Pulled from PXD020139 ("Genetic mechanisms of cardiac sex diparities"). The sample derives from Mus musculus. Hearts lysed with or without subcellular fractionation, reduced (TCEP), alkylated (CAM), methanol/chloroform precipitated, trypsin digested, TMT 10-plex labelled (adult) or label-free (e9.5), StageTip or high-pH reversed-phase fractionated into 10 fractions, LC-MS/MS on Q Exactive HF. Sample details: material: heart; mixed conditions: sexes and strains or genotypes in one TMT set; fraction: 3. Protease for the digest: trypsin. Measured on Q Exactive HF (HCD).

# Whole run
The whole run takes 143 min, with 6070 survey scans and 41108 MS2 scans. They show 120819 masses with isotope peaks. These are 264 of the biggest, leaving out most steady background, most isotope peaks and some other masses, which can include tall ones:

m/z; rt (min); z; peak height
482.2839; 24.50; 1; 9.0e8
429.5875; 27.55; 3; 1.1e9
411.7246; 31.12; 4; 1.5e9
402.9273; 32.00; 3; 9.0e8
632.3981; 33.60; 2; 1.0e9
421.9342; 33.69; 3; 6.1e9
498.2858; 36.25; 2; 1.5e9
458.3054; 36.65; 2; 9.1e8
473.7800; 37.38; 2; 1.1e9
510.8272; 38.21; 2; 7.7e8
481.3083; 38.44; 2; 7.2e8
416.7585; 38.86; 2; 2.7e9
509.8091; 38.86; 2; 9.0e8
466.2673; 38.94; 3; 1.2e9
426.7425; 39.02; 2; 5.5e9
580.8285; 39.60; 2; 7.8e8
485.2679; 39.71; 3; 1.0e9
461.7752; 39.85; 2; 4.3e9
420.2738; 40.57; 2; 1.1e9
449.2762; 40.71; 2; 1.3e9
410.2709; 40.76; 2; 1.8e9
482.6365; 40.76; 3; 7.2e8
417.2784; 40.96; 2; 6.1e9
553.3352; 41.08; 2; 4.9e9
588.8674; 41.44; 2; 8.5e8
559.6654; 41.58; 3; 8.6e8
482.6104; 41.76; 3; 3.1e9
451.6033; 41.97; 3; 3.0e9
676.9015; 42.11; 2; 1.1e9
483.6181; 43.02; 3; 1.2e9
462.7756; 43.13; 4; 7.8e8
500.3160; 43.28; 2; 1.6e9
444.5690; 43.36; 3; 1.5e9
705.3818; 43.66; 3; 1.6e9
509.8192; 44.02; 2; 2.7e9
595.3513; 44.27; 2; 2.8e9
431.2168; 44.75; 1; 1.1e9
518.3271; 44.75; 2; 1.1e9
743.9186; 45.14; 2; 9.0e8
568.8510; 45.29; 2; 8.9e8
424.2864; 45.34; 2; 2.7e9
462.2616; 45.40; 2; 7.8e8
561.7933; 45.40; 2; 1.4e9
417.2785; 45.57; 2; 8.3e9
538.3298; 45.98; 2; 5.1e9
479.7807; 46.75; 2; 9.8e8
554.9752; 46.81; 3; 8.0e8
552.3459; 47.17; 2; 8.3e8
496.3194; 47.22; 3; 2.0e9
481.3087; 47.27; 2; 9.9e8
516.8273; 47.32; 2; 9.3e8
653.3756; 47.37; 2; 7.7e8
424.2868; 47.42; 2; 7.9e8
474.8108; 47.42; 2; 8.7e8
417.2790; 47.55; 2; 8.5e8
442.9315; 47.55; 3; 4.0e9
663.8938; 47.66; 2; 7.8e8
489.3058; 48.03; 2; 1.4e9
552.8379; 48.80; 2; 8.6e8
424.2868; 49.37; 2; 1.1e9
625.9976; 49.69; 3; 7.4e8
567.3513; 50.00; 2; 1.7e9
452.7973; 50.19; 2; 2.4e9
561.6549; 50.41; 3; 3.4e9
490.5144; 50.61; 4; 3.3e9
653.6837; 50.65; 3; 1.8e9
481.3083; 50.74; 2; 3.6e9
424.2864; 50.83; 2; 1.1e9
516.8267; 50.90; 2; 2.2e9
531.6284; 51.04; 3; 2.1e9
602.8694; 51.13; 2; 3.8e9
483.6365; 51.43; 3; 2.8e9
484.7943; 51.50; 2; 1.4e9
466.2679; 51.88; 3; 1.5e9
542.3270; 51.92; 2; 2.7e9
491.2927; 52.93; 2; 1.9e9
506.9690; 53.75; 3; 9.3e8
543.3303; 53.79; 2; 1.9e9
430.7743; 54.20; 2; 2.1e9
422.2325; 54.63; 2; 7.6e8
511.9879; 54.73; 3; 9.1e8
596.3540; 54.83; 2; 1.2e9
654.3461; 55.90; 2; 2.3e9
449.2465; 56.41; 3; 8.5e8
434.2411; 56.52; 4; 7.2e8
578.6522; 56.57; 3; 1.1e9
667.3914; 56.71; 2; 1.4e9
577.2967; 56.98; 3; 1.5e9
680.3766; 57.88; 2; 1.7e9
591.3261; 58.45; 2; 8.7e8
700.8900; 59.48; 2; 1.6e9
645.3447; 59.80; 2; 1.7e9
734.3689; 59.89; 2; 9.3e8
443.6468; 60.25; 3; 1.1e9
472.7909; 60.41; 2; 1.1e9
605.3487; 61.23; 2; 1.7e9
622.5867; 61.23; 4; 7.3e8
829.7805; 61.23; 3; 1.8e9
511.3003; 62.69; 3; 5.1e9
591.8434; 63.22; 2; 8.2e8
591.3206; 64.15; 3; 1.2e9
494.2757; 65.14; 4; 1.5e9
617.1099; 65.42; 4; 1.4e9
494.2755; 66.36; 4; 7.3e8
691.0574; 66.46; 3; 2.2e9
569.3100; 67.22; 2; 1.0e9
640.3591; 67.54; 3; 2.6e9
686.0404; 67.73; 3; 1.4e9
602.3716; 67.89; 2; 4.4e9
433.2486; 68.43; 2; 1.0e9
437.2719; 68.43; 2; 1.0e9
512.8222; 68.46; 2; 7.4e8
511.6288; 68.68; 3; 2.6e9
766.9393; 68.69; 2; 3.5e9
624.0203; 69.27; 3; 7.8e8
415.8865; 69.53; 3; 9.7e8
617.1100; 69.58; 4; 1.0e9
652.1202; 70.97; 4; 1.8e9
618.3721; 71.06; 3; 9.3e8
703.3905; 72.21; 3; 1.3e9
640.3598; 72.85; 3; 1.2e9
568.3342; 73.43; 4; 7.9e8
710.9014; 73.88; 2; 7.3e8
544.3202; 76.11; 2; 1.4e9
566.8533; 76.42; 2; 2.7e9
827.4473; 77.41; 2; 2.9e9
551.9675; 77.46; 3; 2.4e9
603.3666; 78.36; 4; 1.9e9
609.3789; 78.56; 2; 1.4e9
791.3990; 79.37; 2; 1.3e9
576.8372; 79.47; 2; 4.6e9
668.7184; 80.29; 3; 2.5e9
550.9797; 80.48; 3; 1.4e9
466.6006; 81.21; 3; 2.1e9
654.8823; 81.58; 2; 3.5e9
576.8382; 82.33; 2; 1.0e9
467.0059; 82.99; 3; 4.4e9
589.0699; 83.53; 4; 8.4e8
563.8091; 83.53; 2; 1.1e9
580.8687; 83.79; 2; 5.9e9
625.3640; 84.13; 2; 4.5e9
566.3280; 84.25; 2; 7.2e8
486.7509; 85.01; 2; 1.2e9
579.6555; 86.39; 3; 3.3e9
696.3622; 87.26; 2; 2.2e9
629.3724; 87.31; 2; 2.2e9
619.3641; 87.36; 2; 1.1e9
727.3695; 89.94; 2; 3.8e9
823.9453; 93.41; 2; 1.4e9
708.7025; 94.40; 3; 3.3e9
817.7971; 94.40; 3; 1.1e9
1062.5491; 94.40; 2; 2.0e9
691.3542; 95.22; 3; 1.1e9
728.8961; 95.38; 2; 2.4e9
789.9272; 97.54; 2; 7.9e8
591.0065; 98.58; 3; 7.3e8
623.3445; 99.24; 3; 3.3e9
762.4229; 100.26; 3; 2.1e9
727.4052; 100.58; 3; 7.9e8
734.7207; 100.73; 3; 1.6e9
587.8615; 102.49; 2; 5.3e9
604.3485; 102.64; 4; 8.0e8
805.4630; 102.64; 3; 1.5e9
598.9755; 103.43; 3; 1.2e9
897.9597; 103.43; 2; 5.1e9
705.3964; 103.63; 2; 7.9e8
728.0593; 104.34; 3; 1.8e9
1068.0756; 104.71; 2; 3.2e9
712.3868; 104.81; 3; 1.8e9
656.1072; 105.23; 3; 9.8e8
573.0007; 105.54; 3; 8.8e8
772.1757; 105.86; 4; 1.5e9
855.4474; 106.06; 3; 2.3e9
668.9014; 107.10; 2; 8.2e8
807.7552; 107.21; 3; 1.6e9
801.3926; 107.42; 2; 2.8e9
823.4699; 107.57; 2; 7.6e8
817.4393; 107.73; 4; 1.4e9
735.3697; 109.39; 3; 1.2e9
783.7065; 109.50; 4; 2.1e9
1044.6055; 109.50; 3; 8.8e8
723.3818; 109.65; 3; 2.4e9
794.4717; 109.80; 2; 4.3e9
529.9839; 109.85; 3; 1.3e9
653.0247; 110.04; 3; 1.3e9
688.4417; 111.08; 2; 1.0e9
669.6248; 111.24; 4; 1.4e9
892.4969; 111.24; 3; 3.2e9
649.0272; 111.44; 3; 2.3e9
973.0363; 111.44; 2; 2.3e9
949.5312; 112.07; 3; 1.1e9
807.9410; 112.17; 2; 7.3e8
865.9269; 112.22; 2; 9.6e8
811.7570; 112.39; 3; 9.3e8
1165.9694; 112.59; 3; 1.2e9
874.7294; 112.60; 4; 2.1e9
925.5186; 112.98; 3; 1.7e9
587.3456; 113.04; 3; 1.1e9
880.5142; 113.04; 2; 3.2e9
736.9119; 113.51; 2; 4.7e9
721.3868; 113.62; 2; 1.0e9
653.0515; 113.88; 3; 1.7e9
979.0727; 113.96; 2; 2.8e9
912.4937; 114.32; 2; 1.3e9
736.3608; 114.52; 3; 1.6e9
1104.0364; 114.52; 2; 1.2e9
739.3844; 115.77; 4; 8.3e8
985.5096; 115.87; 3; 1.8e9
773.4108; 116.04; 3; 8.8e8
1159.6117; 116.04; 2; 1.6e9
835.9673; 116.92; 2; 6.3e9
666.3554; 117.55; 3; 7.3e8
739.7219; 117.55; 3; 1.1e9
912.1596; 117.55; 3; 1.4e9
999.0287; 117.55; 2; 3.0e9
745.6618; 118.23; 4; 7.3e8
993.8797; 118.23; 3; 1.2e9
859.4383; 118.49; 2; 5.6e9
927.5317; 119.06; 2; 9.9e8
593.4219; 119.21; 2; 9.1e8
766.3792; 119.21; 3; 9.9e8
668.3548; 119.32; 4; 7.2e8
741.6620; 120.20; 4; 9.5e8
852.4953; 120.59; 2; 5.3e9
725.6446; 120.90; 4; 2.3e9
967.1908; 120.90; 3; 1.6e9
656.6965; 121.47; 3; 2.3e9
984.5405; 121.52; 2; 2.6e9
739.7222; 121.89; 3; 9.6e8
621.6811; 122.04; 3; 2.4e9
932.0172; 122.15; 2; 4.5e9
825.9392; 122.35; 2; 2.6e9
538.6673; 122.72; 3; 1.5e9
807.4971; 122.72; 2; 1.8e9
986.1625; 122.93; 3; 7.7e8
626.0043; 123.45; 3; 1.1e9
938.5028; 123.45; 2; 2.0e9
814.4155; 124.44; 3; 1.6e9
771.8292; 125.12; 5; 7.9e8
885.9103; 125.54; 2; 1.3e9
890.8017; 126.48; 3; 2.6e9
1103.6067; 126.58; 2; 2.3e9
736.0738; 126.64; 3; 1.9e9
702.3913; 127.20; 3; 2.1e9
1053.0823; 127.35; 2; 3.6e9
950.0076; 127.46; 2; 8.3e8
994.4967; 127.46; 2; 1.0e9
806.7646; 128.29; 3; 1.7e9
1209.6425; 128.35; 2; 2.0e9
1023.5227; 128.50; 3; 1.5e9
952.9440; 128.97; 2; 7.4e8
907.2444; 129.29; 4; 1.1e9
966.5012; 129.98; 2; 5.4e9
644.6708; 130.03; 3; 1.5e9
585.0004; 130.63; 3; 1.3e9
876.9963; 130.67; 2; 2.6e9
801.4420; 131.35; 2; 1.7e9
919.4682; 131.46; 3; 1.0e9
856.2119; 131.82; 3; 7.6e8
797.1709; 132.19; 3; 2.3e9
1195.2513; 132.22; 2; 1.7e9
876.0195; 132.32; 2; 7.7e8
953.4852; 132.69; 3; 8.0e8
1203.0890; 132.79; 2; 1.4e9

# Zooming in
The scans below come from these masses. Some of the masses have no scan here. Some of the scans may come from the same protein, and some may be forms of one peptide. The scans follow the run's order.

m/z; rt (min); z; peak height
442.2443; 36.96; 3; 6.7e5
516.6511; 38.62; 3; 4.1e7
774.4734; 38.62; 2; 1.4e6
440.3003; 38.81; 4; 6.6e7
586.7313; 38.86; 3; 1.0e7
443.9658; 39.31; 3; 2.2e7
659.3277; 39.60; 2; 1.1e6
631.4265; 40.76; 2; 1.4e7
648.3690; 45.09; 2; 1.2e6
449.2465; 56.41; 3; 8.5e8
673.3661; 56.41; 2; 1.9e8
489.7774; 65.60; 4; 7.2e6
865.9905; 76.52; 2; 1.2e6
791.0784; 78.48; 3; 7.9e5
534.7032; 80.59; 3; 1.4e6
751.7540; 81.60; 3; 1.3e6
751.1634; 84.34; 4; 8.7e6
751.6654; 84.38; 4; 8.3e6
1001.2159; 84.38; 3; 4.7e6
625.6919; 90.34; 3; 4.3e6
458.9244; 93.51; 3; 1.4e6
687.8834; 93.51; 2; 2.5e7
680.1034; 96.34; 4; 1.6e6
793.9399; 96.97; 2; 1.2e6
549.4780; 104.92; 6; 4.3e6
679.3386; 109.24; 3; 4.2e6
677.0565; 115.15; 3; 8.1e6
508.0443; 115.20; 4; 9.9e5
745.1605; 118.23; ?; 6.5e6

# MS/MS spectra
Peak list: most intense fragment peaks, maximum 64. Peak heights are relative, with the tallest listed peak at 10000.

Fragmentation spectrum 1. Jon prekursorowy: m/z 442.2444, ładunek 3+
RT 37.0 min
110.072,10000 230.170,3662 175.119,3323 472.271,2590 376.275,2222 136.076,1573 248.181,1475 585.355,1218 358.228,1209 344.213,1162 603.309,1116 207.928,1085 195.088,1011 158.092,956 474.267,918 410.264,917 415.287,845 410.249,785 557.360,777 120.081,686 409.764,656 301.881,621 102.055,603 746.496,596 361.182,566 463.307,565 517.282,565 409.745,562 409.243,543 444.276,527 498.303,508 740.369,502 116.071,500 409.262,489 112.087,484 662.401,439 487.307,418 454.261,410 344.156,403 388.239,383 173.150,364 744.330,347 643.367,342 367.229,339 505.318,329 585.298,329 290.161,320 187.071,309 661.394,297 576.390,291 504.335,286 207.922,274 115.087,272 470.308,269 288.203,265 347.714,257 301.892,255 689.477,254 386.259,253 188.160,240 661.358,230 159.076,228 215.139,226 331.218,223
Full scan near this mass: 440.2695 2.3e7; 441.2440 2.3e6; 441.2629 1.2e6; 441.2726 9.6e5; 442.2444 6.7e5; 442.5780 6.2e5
Interpreted peaks:
  102.055 immonium E
  110.072 immonium H
  112.087 immonium R-NH3
  158.092 y1-NH3
  159.076 int GE-CO
  175.119 y1
  187.071 int GE
  230.170 whole tag
  344.156 y3-NH3
  358.228 b1
  361.182 y3
  444.276 a2
  454.261 b2-H2O
  472.271 b2
  474.267 y4
  557.360 a3
  585.298 y5-H2O
  585.355 b3
  603.309 y5
  740.369 y6
What it could be:
1. (tmt)-QNLHEIGER - almost certain

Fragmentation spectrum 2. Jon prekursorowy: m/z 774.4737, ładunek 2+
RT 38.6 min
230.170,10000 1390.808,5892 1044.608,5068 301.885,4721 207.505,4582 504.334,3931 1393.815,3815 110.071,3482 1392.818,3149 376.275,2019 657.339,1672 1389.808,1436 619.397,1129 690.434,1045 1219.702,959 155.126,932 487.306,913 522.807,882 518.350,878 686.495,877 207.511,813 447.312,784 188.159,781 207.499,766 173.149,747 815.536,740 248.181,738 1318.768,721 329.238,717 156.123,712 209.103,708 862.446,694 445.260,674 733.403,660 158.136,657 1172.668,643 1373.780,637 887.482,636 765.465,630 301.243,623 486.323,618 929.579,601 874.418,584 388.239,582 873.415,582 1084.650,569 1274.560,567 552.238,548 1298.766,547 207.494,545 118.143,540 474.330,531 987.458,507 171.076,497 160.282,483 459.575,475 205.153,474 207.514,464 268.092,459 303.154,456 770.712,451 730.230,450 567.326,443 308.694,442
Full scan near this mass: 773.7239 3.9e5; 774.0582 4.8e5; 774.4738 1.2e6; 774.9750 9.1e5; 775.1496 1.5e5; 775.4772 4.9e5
Interpreted peaks:
  230.170 whole tag
  301.243 a1
  329.238 b1
  376.275 y1
  486.323 y2-H2O
  487.306 y2-NH3
  504.334 y2
  522.807 b5^2+
  686.495 b2
  733.403 y4
  765.465 precursor-H2O^2+
  815.536 b3
  862.446 y5
  929.579 b4
  1044.608 b5
  1172.668 b6
  1219.702 y6
What it could be:
1. (tmt)-VK(tmt)ENDQK(tmt) - almost certain

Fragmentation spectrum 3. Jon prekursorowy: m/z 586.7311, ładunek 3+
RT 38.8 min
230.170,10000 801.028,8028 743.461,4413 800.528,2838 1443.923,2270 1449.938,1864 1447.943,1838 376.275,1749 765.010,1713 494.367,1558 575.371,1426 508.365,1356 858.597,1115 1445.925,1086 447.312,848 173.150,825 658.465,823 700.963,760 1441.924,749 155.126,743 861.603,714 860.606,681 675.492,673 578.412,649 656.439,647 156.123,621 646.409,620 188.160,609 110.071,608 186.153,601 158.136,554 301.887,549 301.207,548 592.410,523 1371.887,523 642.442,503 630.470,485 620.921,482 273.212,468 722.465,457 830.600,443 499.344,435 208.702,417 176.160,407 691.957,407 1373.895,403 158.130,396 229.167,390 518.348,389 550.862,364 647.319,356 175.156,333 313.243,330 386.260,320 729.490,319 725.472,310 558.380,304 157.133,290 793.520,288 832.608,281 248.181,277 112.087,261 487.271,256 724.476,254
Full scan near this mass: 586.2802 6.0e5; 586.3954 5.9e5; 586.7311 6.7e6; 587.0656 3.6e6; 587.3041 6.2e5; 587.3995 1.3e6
Interpreted peaks:
  230.170 whole tag
  273.212 a1
  301.207 b1
  376.275 y1
  447.312 y2
  508.365 b3^2+
  518.348 y3
  550.862 y7^2+
  575.371 y4
  592.410 b5^2+
  620.921 b6^2+
  630.470 a2
  646.409 y5
  656.439 b7^2+
  658.465 b2
  691.957 b8^2+
  729.490 y8^2+
  743.461 y6
What it could be:
1. (tmt)-AK(tmt)K(tmt)PAGAAK(tmt) - almost certain

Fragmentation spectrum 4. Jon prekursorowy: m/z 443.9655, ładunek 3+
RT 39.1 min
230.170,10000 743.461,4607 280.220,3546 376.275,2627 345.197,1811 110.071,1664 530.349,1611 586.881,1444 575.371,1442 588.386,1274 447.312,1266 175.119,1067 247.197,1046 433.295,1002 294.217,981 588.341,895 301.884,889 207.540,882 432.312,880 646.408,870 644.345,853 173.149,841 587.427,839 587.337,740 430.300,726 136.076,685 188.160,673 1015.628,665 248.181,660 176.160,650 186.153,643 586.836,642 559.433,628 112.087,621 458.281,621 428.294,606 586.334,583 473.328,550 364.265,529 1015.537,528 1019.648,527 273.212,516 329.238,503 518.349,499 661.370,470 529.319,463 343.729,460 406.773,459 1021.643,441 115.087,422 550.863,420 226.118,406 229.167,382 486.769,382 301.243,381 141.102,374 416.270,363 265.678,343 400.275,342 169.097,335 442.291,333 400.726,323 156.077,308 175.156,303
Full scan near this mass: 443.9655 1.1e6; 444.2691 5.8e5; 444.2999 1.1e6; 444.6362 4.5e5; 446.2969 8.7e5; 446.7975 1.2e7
Relative to scan 3, this peptide measures about 428.30 Da lighter. Shared peaks include scan 3's y1, y2, y3, y4, y5 and y6. Shifted by that mass, divided by the ion's charge: that scan's b3^2+ to 294.217 (b1^2+ here), b6^2+ to 406.773 (b4^2+ here), b7^2+ to 442.291 (b5^2+ here).
Interpreted peaks:
  226.118 int PAG
  230.170 whole tag
  294.217 b1^2+
  376.275 y1
  406.773 b4^2+
  442.291 b5^2+
  447.312 y2
  518.349 y3
  559.433 a1
  575.371 y4
  587.427 b1
  646.408 y5
  743.461 y6
What it could be:
1. (tmt)-K(tmt)PAGAAK(tmt) - almost certain

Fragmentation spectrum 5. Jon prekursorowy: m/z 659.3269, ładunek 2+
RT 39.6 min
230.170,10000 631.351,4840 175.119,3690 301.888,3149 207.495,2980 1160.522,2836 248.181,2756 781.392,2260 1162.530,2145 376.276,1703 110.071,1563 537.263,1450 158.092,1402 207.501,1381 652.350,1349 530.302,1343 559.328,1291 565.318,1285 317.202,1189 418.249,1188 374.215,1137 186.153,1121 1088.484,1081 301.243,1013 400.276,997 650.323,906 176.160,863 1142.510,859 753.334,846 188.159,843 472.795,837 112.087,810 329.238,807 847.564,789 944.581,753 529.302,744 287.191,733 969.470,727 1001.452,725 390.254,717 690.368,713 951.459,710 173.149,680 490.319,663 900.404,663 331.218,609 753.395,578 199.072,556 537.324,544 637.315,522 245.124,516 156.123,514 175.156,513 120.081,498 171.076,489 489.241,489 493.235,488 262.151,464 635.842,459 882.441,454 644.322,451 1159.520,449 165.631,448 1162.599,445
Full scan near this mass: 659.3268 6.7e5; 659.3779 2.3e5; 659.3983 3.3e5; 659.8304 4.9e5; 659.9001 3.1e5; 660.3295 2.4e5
Interpreted peaks:
  112.087 immonium R-NH3
  120.081 immonium F
  158.092 y1-NH3
  175.119 y1
  230.170 whole tag
  245.124 y2-NH3
  262.151 y2
  317.202 b1
  390.254 a2
  418.249 b2
  537.263 y5
  537.324 a3
  565.318 b3
  650.323 precursor-H2O^2+
  652.350 b4
  753.334 y7
  753.395 a5
  781.392 b5
  882.441 b6
  900.404 y8
  951.459 b7-H2O
  969.470 b7
  1001.452 y9
What it could be:
1. (tmt)-STFSETSSSR - almost certain

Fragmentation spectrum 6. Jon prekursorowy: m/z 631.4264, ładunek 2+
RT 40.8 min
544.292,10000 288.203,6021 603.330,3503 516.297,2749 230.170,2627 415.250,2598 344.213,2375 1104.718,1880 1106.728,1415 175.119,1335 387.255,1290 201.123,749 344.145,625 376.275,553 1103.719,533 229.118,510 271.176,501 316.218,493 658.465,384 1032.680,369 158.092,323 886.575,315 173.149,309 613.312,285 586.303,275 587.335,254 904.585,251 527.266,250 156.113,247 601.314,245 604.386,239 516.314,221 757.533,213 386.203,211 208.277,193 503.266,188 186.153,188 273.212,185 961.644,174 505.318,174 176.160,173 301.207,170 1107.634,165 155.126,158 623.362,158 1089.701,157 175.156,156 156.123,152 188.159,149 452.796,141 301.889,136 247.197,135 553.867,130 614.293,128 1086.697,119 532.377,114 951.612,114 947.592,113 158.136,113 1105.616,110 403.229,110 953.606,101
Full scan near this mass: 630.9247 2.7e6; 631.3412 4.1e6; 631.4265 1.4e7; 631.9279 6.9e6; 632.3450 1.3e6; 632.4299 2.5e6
Interpreted peaks: none
What it could be: not identified

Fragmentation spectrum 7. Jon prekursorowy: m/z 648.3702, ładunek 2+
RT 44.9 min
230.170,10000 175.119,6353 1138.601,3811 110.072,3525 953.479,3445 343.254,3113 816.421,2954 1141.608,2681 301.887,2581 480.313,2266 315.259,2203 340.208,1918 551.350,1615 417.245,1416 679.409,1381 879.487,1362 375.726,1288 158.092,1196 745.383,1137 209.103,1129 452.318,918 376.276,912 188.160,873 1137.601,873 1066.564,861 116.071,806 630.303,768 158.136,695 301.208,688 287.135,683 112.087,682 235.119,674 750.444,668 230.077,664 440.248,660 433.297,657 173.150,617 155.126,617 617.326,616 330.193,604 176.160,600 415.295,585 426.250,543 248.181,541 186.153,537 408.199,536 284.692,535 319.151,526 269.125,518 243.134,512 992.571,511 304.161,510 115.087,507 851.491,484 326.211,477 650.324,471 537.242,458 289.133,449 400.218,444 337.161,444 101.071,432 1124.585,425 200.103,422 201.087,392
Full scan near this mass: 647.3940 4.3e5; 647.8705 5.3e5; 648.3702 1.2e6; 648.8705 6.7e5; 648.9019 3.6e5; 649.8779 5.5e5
Interpreted peaks:
  101.071 immonium Q
  110.072 immonium H
  112.087 immonium R-NH3
  158.092 y1-NH3
  175.119 y1
  200.103 int AQ
  201.087 int AE
  209.103 int HA
  230.170 whole tag
  243.134 int EL
  287.135 y2-NH3
  304.161 y2
  315.259 a1
  337.161 int HAQ
  340.208 b4^2+
  343.254 b1
  375.726 b5^2+
  400.218 y3-NH3
  408.199 int HAQA
  417.245 y3
  440.248 b6^2+
  452.318 a2
  480.313 b2
  551.350 b3
  617.326 y5
  679.409 b4
  745.383 y6
  750.444 b5
  816.421 y7
  851.491 a6
  879.487 b6
  953.479 y8
  992.571 b7
What it could be:
1. (tmt)-LHAQAELER - almost certain

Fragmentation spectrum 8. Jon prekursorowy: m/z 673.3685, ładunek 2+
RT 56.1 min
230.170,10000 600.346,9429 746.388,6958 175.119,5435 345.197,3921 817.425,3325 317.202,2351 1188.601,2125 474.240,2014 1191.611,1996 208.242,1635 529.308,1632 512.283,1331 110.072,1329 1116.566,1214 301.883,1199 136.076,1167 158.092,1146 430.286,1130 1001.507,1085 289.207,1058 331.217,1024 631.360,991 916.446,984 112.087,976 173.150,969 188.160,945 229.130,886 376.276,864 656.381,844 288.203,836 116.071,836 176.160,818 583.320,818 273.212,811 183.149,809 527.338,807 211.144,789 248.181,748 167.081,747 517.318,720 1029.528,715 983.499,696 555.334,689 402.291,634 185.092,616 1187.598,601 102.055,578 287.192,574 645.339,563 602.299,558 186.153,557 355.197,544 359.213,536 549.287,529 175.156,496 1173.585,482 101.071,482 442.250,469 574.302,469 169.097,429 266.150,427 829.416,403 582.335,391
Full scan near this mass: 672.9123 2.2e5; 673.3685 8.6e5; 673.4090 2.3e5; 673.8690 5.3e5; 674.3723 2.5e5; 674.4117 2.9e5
Interpreted peaks:
  112.087 immonium R-NH3
  158.092 y1-NH3
  167.081 int PS-H2O
  169.097 int AP
  175.119 y1
  185.092 int PS
  229.130 y2-NH3
  230.170 whole tag
  289.207 a1
  317.202 b1
  355.197 int APSV
  402.291 a2
  430.286 b2
  512.283 y5-NH3
  517.318 b3
  529.308 y5
  582.335 y6-H2O
  583.320 y6-NH3
  600.346 y6
  631.360 b4
  746.388 b5
  817.425 b6
  829.416 y8
  916.446 y9
  983.499 b8-H2O
  1001.507 b8
  1029.528 y10
What it could be:
1. (tmt)-SLSNDAPSVAR - almost certain

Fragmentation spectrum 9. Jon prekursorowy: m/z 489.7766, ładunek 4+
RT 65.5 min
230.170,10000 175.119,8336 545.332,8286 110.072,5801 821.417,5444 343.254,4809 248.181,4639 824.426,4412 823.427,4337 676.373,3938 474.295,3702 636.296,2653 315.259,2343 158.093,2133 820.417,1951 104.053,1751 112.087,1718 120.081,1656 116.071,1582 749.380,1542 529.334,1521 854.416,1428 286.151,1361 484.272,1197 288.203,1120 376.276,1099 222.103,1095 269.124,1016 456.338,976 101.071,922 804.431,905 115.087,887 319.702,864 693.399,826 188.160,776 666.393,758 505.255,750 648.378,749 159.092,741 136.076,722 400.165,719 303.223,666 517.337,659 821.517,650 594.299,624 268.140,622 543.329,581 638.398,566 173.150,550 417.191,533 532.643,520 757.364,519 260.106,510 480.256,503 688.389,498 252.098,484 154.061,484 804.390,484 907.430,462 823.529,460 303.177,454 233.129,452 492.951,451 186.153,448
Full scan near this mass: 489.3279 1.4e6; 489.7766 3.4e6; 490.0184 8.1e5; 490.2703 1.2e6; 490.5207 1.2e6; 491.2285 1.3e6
Interpreted peaks:
  112.087 immonium R-NH3
  120.081 immonium F
  136.076 immonium Y
  158.093 y1-NH3
  175.119 y1
  230.170 whole tag
  480.256 y4
  484.272 b2-NH3
  492.951 b8^3+
  543.329 b5-NH3^2+
  594.299 y5
  757.364 y6
  854.416 y7
What it could be:
1. (tmt)-DRPFK(tmt)PYNFSAR - highly likely

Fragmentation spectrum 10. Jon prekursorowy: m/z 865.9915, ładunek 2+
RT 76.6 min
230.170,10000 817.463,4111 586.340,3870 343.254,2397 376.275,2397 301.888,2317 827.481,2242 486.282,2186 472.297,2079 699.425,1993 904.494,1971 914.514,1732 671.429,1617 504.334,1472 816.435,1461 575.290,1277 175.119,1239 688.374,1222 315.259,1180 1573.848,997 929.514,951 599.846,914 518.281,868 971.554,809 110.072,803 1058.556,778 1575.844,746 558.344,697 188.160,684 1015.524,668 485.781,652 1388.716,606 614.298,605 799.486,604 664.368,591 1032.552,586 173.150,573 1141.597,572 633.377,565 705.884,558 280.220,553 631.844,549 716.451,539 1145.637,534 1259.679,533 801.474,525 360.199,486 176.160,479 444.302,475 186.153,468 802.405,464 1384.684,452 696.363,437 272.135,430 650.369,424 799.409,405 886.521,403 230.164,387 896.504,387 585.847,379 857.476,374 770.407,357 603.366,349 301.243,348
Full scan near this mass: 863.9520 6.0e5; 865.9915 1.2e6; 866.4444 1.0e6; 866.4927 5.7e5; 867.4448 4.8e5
Interpreted peaks:
  230.170 whole tag
  315.259 a1
  343.254 b1
  376.275 y1
  444.302 a2
  472.297 b2
  504.334 y2
  558.344 a3
  586.340 b3
  633.377 y3
  671.429 a4
  699.425 b4
  799.486 a5
  817.463 y5
  827.481 b5
  857.476 precursor-NH3^2+
  886.521 a6
  896.504 b6-H2O
  904.494 y6
  914.514 b6
  1015.524 y7-NH3
  1032.552 y7
  1145.637 y8
  1259.679 y9
  1388.716 y10
What it could be:
1. (tmt)-LENIQSPSEQK(tmt) - almost certain

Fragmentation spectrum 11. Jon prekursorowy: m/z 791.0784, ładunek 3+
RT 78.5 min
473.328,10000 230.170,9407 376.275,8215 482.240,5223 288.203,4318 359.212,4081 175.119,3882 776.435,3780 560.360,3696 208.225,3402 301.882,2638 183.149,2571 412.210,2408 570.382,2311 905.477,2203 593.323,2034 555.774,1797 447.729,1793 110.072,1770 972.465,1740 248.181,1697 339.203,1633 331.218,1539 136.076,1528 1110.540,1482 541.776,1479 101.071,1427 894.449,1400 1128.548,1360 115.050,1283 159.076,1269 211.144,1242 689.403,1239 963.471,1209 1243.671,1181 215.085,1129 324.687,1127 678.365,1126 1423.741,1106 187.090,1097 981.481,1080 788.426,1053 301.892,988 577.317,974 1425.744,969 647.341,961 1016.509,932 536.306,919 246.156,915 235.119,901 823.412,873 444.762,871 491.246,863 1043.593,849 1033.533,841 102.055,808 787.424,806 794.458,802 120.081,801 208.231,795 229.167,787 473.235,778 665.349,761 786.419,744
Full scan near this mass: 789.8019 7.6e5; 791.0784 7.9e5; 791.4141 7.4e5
Interpreted peaks:
  101.071 immonium Q
  102.055 immonium E
  110.072 immonium H
  120.081 immonium F
  159.076 int AS
  183.149 int PL-CO
  211.144 int PL
  230.170 whole tag
  235.119 int PH
  331.218 a1
  339.203 int PLQ
  359.212 b1
  376.275 y1
  412.210 b5^2+
  447.729 b6^2+
  473.328 y2
  482.240 b7-H2O^2+
  491.246 b7^2+
  555.774 b8-H2O^2+
  560.360 y3
  593.323 b3
  689.403 y4
  776.435 y5
  823.412 b5
  894.449 b6
  905.477 y6
  963.471 b7-H2O
  981.481 b7
  1016.509 y7-NH3
  1033.533 y7
  1110.540 b8-H2O
  1128.548 b8
  1243.671 y9
What it could be:
1. (tmt)-EPHTEASFPLQESESPK(tmt) - almost certain

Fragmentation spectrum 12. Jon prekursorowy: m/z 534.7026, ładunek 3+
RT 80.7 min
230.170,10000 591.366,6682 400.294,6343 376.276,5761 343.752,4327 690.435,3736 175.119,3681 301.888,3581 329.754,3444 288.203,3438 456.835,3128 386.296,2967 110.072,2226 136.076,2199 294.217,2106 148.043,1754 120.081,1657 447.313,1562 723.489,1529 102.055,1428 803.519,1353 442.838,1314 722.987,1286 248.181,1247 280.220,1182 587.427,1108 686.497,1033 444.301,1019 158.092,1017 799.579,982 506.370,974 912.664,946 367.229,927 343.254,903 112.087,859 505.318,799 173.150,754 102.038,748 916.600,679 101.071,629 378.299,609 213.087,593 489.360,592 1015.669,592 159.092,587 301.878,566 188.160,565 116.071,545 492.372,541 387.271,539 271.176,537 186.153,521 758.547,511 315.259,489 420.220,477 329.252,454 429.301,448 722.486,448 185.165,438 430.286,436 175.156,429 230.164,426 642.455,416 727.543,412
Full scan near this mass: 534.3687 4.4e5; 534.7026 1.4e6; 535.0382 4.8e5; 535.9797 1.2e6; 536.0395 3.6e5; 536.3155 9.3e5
Interpreted peaks:
  230.170 whole tag
  294.217 b1^2+
  343.752 b2^2+
  376.276 y1
  400.294 b3^2+
  429.301 y2-H2O
  430.286 y2-NH3
  447.313 y2
  456.835 b4^2+
  506.370 b5^2+
  587.427 b1
  591.366 y4
  686.497 b2
  690.435 y5
  799.579 b3
  803.519 y6
  912.664 b4
  916.600 y7
  1015.669 y8
What it could be:
1. (tmt)-K(tmt)VLLVGSAK(tmt) - almost certain

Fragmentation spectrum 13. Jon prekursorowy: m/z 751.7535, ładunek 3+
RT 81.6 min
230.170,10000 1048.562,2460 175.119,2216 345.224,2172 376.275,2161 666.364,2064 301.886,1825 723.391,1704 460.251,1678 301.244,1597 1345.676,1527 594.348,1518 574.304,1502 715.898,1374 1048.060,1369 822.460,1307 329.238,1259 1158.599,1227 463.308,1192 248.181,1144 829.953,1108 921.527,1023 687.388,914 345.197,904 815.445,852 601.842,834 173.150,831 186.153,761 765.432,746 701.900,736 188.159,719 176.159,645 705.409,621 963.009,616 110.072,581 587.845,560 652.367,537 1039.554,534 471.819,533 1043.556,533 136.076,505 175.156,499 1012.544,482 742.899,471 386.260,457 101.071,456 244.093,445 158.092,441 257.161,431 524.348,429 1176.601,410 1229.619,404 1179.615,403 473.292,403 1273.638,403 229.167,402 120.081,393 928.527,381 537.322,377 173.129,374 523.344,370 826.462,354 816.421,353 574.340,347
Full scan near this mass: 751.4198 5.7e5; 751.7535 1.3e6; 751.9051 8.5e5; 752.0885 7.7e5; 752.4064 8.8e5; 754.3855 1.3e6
Interpreted peaks:
  230.170 whole tag
  301.244 a1
  329.238 b1
  376.275 y1
  386.260 b2
  463.308 y2
  473.292 b3
  537.322 b6^2+
  594.348 y3
  601.842 b7^2+
  666.364 b8^2+
  715.898 b9^2+
  723.391 y4
  765.432 b10^2+
  822.460 y5
  829.953 b11^2+
  921.527 y6
  1179.615 y8
What it could be:
1. (tmt)-VGSENK(tmt)EEVVEMSK(tmt) selected as M+1 - almost certain

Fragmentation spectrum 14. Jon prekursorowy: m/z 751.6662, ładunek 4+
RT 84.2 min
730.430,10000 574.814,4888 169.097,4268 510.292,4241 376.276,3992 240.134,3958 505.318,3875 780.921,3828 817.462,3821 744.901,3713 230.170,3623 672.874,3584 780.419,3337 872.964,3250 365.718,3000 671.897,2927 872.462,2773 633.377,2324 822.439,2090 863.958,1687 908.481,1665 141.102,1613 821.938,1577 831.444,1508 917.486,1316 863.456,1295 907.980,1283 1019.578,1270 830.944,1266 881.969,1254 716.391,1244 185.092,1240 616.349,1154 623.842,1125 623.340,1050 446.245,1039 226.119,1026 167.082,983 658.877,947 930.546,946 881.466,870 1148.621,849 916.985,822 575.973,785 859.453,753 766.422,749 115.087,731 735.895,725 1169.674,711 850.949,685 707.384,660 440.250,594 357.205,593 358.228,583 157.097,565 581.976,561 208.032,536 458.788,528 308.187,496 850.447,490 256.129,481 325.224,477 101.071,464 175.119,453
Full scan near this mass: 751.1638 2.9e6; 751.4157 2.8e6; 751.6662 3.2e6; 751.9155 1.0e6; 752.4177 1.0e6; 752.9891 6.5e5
Interpreted peaks:
  101.071 immonium Q
  141.102 int AP-CO
  157.097 int SP-CO
  167.082 int SP-H2O
  169.097 int AP
  185.092 int SP
  226.119 int PQ
  230.170 whole tag
  240.134 int APA
  308.187 y3-H2O^2+
  357.205 y4-NH3^2+
  365.718 y4^2+
  376.276 y1
  440.250 int PAALS
  446.245 b2
  505.318 y2
  510.292 b5^2+
  574.814 b6^2+
  616.349 y3-NH3
  623.340 b7^2+
  623.842 b7^2+ isotope
  633.377 y3
  672.874 b8^2+
  707.384 b9-H2O^2+
  716.391 b9^2+
  730.430 y4
  735.895 b10-H2O^2+
  744.901 b10^2+
  780.419 b11^2+
  780.921 b11^2+ isotope
  817.462 y5
  821.938 b12-H2O^2+
  822.439 b12-H2O^2+ isotope
  830.944 b12^2+
  831.444 b12^2+ isotope
  872.462 b13-H2O^2+
  872.964 b13-H2O^2+ isotope
  881.466 b13^2+
  881.969 b13^2+ isotope
  907.980 b14-H2O^2+
  908.481 b14-NH3^2+
  916.985 b14^2+
  917.486 b14^2+ isotope
  930.546 y6
  1019.578 b5
  1148.621 b6
  1169.674 y9
What it could be:
1. (tmt)-TDK(tmt)TDEPVSGATTAPAALSPQEK(tmt) selected as M+2 - almost certain

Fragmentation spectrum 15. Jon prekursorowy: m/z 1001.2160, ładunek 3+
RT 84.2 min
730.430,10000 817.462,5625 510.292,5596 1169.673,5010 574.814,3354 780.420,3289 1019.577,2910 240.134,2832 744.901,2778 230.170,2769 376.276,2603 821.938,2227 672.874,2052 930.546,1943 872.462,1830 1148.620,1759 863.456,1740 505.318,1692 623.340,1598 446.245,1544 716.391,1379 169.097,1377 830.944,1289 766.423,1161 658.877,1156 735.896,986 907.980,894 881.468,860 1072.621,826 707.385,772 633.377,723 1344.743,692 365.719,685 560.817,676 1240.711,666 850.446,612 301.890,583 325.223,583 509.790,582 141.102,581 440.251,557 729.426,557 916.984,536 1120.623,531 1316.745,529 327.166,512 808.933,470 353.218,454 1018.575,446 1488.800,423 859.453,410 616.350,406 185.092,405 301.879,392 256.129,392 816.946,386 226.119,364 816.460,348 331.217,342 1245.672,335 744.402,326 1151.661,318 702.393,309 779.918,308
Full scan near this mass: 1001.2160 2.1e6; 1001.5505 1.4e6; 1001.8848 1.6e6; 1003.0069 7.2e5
Interpreted peaks:
  141.102 int AP-CO
  169.097 int AP
  185.092 int SP
  226.119 int PQ
  230.170 whole tag
  240.134 int APA
  331.217 b1
  353.218 int PAAL
  365.719 y4^2+
  376.276 y1
  440.251 int PAALS
  446.245 b2
  505.318 y2
  510.292 b5^2+
  574.814 b6^2+
  616.350 y3-NH3
  623.340 b7^2+
  633.377 y3
  672.874 b8^2+
  707.385 b9-H2O^2+
  716.391 b9^2+
  730.430 y4
  735.896 b10-H2O^2+
  744.901 b10^2+
  780.420 b11^2+
  817.462 y5
  821.938 b12-H2O^2+
  830.944 b12^2+
  872.462 b13-H2O^2+
  881.468 b13^2+
  907.980 b14-H2O^2+
  916.984 b14^2+
  930.546 y6
  1019.577 b5
  1072.621 y8
  1120.623 a6
  1148.620 b6
  1151.661 y9-H2O
  1169.673 y9
  1240.711 y10
  1245.672 b7
  1316.745 a8
  1344.743 b8
  1488.800 b10
What it could be:
1. (tmt)-TDK(tmt)TDEPVSGATTAPAALSPQEK(tmt) - almost certain

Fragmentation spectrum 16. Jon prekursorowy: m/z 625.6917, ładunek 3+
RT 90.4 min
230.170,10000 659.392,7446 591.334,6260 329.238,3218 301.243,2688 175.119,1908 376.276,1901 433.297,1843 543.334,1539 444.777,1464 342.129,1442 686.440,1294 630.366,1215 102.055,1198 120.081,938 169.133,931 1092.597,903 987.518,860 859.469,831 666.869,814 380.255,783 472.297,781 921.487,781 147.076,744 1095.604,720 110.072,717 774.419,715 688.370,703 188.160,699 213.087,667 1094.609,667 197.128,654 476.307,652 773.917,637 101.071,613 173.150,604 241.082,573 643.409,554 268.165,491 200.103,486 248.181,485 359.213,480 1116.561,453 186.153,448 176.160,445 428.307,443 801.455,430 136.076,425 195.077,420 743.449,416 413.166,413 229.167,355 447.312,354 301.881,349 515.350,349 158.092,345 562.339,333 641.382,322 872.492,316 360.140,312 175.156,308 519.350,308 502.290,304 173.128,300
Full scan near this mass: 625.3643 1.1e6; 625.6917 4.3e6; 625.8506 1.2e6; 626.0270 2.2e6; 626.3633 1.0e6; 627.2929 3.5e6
Interpreted peaks:
  101.071 immonium Q
  102.055 immonium E
  158.092 y1-NH3
  175.119 y1
  230.170 whole tag
  301.243 a1
  329.238 b1
  380.255 y4^2+
  428.307 b2
  444.777 y5^2+
  502.290 y6^2+
  515.350 y2-NH3
  543.334 b3
  630.366 b4
  643.409 y3-NH3
  666.869 y9^2+
  743.449 b5
  773.917 y11^2+
  774.419 y11^2+ isotope
  872.492 b6
  987.518 b7
  1116.561 b8
What it could be:
1. (tmt)-VVDSIEDEVQK(tmt)R - almost certain

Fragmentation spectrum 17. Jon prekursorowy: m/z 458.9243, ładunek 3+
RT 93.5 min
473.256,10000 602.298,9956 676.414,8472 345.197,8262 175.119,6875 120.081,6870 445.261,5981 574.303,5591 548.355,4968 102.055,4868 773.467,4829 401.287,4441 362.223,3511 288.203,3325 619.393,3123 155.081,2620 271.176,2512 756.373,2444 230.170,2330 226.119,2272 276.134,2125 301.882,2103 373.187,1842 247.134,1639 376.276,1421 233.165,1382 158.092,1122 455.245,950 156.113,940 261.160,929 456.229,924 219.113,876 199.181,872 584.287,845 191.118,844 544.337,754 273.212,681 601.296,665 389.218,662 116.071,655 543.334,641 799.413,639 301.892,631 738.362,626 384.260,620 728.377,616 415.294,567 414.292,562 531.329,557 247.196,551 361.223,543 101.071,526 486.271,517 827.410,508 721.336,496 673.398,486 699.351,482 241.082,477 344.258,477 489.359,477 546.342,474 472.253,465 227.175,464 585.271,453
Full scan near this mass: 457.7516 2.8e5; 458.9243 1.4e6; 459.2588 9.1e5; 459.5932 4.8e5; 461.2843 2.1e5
Interpreted peaks:
  101.071 immonium Q
  102.055 immonium E
  120.081 immonium F
  155.081 int PG
  158.092 y1-NH3
  175.119 y1
  191.118 int AF-CO
  199.181 int II-CO
  219.113 int AF
  226.119 int PGA
  227.175 int II
  230.170 whole tag
  233.165 int FI-CO
  261.160 int FI
  271.176 y2-NH3
  276.134 int GAF
  288.203 y2
  345.197 b1
  373.187 int PGAF
  384.260 y3-NH3
  389.218 int GAFI
  401.287 y3
  445.261 a2
  455.245 b2-H2O
  456.229 b2-NH3
  473.256 b2
  486.271 int PGAFI
  531.329 y4-NH3
  548.355 y4
  574.303 a3
  584.287 b3-H2O
  585.271 b3-NH3
  602.298 b3
  619.393 y5
  676.414 y6
  699.351 b4
  728.377 a5
  738.362 b5-H2O
  756.373 b5
  773.467 y7
  799.413 a6
  827.410 b6
What it could be:
1. (tmt)-DQEPGAFIIR - almost certain

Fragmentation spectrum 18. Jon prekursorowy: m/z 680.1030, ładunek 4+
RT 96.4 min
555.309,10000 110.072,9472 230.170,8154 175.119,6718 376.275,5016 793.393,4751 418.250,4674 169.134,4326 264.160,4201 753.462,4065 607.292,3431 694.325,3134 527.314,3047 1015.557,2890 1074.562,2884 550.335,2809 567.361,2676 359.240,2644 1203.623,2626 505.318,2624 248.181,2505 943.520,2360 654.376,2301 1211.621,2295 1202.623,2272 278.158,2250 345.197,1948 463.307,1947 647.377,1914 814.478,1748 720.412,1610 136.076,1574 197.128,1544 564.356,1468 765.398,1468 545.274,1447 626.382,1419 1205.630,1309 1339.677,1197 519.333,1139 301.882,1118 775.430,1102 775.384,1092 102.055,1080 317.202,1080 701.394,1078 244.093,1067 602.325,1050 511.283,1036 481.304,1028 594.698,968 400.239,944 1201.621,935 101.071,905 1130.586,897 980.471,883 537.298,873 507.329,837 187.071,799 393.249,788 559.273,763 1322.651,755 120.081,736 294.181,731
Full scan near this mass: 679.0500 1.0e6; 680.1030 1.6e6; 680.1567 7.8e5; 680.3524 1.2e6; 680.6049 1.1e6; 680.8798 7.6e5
Interpreted peaks:
  101.071 immonium Q
  102.055 immonium E
  110.072 immonium H
  175.119 y1
  230.170 whole tag
  278.158 b3^2+
  317.202 b1
  359.240 y3
  400.239 b2-H2O
  418.250 b2
  527.314 a3
  537.298 b3-H2O
  555.309 b3
  602.325 y5
  626.382 a4
  654.376 b4
  701.394 y6
  814.478 y7
  943.520 y8
  1074.562 y9
  1211.621 y10
  1322.651 y11-NH3
  1339.677 y11
What it could be:
1. (tmt)-STHVPVGEDQVQHMELVQDLAR - almost certain

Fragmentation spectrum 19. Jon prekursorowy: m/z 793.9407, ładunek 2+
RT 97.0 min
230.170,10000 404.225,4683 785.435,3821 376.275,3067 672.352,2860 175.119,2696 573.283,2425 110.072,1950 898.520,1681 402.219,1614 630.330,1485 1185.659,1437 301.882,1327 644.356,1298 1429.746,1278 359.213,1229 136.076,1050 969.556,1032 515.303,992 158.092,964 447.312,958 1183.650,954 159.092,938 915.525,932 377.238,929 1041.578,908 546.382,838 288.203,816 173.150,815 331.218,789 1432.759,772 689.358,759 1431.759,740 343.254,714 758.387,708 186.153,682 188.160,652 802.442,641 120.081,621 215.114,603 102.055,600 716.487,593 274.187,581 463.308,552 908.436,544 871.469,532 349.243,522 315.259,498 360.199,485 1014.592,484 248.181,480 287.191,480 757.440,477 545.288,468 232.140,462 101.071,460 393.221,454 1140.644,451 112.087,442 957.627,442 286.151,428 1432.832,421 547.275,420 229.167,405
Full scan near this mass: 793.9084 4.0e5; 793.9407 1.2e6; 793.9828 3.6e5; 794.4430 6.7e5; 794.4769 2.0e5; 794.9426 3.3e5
Interpreted peaks:
  112.087 immonium R-NH3
  158.092 y1-NH3
  175.119 y1
  215.114 y2-NH3
  230.170 whole tag
  232.140 y2
  286.151 y3-NH3
  287.191 b1
  402.219 b2
  404.225 y4
  545.288 a4
  573.283 b4
  644.356 a5
  672.352 b5
  689.358 y7
  757.440 a6
  785.435 b6
  802.442 y8
  898.520 b7
  915.525 y9
  969.556 b8
  1014.592 y10
  1183.650 b10
  1185.659 y12
What it could be:
1. (tmt)-GDGNVLIAVDTAGR - almost certain

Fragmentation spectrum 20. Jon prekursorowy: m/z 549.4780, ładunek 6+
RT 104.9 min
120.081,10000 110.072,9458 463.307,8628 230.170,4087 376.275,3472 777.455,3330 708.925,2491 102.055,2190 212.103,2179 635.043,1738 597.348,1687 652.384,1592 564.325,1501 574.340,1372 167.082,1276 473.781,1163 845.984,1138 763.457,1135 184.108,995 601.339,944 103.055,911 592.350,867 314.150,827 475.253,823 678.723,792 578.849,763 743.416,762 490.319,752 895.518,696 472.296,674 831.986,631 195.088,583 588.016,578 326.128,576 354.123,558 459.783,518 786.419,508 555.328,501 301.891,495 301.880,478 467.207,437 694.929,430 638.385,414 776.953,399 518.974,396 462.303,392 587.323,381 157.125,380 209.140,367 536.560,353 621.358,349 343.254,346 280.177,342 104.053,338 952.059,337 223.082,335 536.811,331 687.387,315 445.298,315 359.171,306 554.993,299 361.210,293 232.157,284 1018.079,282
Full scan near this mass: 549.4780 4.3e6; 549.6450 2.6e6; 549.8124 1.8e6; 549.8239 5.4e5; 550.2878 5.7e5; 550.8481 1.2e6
Interpreted peaks:
  102.055 immonium E
  104.053 immonium M
  110.072 immonium H
  120.081 immonium F
  184.108 int PN-CO
  195.088 int HG
  212.103 int PN
  230.170 whole tag
  232.157 y2^2+
  326.128 int MHG
  359.171 int PNF
  361.210 b1
  376.275 y1
  445.298 y2-H2O
  463.307 y2
  473.781 b4^2+
  475.253 b2
  564.325 b10^3+
  574.340 y3-H2O
  578.849 b6^2+
  592.350 y3
  597.348 b11^3+
  635.043 b12^3+
  652.384 b7^2+
  678.723 b13^3+
  708.925 b8^2+
  743.416 b15^3+
  777.455 b9^2+
  845.984 b10^2+
  895.518 b11^2+
  952.059 b12^2+
What it could be:
1. (tmt)-MNNK(tmt)PLFLHHVIMHGIPNFESK(tmt) selected as M+1 - almost certain

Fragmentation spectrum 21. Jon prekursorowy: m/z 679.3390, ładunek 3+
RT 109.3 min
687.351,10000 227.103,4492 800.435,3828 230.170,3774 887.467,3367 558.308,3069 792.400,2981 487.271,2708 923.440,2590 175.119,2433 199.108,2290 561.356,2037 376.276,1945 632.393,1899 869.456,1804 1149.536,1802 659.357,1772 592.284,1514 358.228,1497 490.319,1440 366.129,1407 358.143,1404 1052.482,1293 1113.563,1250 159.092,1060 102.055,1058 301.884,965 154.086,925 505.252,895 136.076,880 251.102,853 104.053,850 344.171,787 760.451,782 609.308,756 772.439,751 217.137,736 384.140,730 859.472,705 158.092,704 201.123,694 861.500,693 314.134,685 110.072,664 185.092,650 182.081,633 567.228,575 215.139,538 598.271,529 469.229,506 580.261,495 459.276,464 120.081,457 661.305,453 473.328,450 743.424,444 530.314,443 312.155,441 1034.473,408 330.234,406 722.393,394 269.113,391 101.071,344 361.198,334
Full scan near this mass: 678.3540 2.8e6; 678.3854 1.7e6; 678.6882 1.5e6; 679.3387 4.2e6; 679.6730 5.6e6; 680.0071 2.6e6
Interpreted peaks:
  101.071 immonium Q
  102.055 immonium E
  104.053 immonium M
  158.092 y1-NH3
  159.092 immonium W
  175.119 y1
  185.092 int SP
  199.108 int PE-CO
  201.123 int LS
  227.103 int PE
  230.170 whole tag
  314.134 int SPE
  330.234 a1
  344.171 y2-NH3
  358.143 int PEM
  358.228 b1
  361.198 y2
  459.276 a2
  487.271 b2
  505.252 y4
  530.314 a3
  558.308 b3
  592.284 y5
  659.357 a4
  661.305 y6-H2O
  687.351 b4
  772.439 a5
  792.400 y7
  800.435 b5
  859.472 a6
  869.456 b6-H2O
  887.467 b6
  923.440 y8
  1034.473 y9-H2O
  1052.482 y9
  1113.563 b8
  1149.536 y10
What it could be:
1. (tmt)-QEAELSPEMISSGSWR - almost certain

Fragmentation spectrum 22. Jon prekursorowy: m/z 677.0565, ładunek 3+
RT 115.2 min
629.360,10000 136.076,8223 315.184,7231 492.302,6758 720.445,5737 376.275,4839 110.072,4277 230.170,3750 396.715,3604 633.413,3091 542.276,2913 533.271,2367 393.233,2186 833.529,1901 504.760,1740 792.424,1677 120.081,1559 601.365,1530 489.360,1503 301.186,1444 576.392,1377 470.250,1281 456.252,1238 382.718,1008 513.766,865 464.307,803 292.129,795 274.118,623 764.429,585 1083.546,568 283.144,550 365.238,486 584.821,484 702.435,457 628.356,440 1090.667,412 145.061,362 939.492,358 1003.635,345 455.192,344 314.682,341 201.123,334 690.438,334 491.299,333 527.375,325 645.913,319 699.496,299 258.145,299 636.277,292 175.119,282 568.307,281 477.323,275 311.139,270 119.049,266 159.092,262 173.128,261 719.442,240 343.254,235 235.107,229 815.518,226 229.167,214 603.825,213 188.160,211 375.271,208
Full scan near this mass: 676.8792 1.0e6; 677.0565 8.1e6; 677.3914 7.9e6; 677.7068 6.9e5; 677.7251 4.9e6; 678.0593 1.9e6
Interpreted peaks:
  110.072 immonium H
  120.081 immonium F
  136.076 immonium Y
  145.061 int SG
  173.128 int LS-CO
  201.123 int LS
  230.170 whole tag
  235.107 int FS
  258.145 int SGL
  274.118 int FSG-H2O
  283.144 int YF-CO
  292.129 int FSG
  311.139 int YF
  315.184 b3^2+
  365.238 a1
  376.275 y1
  393.233 b1
  396.715 b4^2+
  455.192 int YFSG
  464.307 a2
  470.250 b5^2+
  489.360 y2
  492.302 b2
  504.760 b6-H2O^2+
  513.766 b6^2+
  533.271 b7-H2O^2+
  542.276 b7^2+
  576.392 y3
  601.365 a3
  629.360 b3
  633.413 y4
  702.435 y5-H2O
  720.445 y5
  764.429 a4
  792.424 b4
  815.518 y6-H2O
  833.529 y6
  939.492 b5
  1003.635 y8
  1083.546 b7
  1090.667 y9
What it could be:
1. (tmt)-YVHYFSGLLSGSIK(tmt) - almost certain

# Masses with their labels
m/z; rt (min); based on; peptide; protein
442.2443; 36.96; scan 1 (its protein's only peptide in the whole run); (tmt)-QNLHEIGER; Pphln1 (rests on one peptide)
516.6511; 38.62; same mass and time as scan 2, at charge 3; (tmt)-VK(tmt)ENDQK(tmt); Rpl21
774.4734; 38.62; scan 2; (tmt)-VK(tmt)ENDQK(tmt); Rpl21
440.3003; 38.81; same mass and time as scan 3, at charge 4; (tmt)-AK(tmt)K(tmt)PAGAAK(tmt); H1-4 (or a close relative)
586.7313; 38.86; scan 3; (tmt)-AK(tmt)K(tmt)PAGAAK(tmt); H1-4 (or a close relative)
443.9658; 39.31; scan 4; (tmt)-K(tmt)PAGAAK(tmt); H1-4 (or a close relative)
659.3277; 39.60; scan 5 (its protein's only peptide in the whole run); (tmt)-STFSETSSSR; Styxl2 (rests on one peptide)
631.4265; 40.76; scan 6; unlabelled; -
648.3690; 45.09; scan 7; (tmt)-LHAQAELER; Sync
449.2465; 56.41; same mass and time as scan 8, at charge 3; (tmt)-SLSNDAPSVAR; Akap6
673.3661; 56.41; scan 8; (tmt)-SLSNDAPSVAR; Akap6
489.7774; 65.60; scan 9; (tmt)-DRPFK(tmt)PYNFSAR; Farsa
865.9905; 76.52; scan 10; (tmt)-LENIQSPSEQK(tmt); Akap6
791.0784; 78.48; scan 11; (tmt)-EPHTEASFPLQESESPK(tmt); Sync
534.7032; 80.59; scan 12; (tmt)-K(tmt)VLLVGSAK(tmt); Wars2
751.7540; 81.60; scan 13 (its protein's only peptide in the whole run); (tmt)-VGSENK(tmt)EEVVEMSK(tmt) selected as M+1; Styxl2 (rests on one peptide)
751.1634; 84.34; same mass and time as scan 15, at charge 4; (tmt)-TDK(tmt)TDEPVSGATTAPAALSPQEK(tmt); Tns1
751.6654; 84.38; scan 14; (tmt)-TDK(tmt)TDEPVSGATTAPAALSPQEK(tmt) selected as M+2; Tns1
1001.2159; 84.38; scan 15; (tmt)-TDK(tmt)TDEPVSGATTAPAALSPQEK(tmt); Tns1
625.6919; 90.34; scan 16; (tmt)-VVDSIEDEVQK(tmt)R; Farsa
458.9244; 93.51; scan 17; (tmt)-DQEPGAFIIR; Tns1
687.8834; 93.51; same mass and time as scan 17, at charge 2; (tmt)-DQEPGAFIIR; Tns1
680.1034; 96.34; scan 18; (tmt)-STHVPVGEDQVQHMELVQDLAR; Wars2
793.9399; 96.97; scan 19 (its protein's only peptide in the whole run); (tmt)-GDGNVLIAVDTAGR; Cpsf2 (rests on one peptide)
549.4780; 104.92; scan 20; (tmt)-MNNK(tmt)PLFLHHVIMHGIPNFESK(tmt) selected as M+1; Tns1
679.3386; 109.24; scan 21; (tmt)-QEAELSPEMISSGSWR; Farsa
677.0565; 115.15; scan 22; (tmt)-YVHYFSGLLSGSIK(tmt); Tns1
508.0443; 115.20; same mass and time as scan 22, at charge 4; (tmt)-YVHYFSGLLSGSIK(tmt); Tns1
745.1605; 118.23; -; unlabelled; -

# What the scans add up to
- Scans 3 and 4: 2 peptides of Histone H1.4 (H1-4, P43274). These scans cover residues 128-136 of its 219 residues. Each could also come from a close relative.
- Scans 5 and 13: 2 peptides of Serine/threonine/tyrosine-interacting-like protein 2 (Styxl2, Q148W8). These scans cover residues 595-608 and 1004-1013 of its 1138 residues.
- Scans 7 and 11: 2 peptides of Syncoilin (Sync, Q9EPM5). These scans cover residues 18-34 and 213-221 of its 470 residues.
- Scans 8 and 10: 2 peptides of A-kinase anchor protein 6 (Akap6, Q2VEB4). These scans cover residues 1636-1646 and 1998-2008 of its 2308 residues.
- Scans 9, 16 and 21: 3 peptides of Phenylalanine--tRNA ligase alpha subunit (Farsa, Q8C0C7). These scans cover residues 128-139 and 188-215 of its 508 residues.
- Scans 12 and 18: 2 peptides of Tryptophan--tRNA ligase, mitochondrial (Wars2, Q9CYK1). These scans cover residues 173-194 and 333-341 of its 360 residues.
- Scans 14, 15, 17, 20 and 22: 4 peptides of Tensin-1 (Tns1, E9Q0S6). These scans cover residues 336-371, 586-608 and 1632-1641 of its 1888 residues.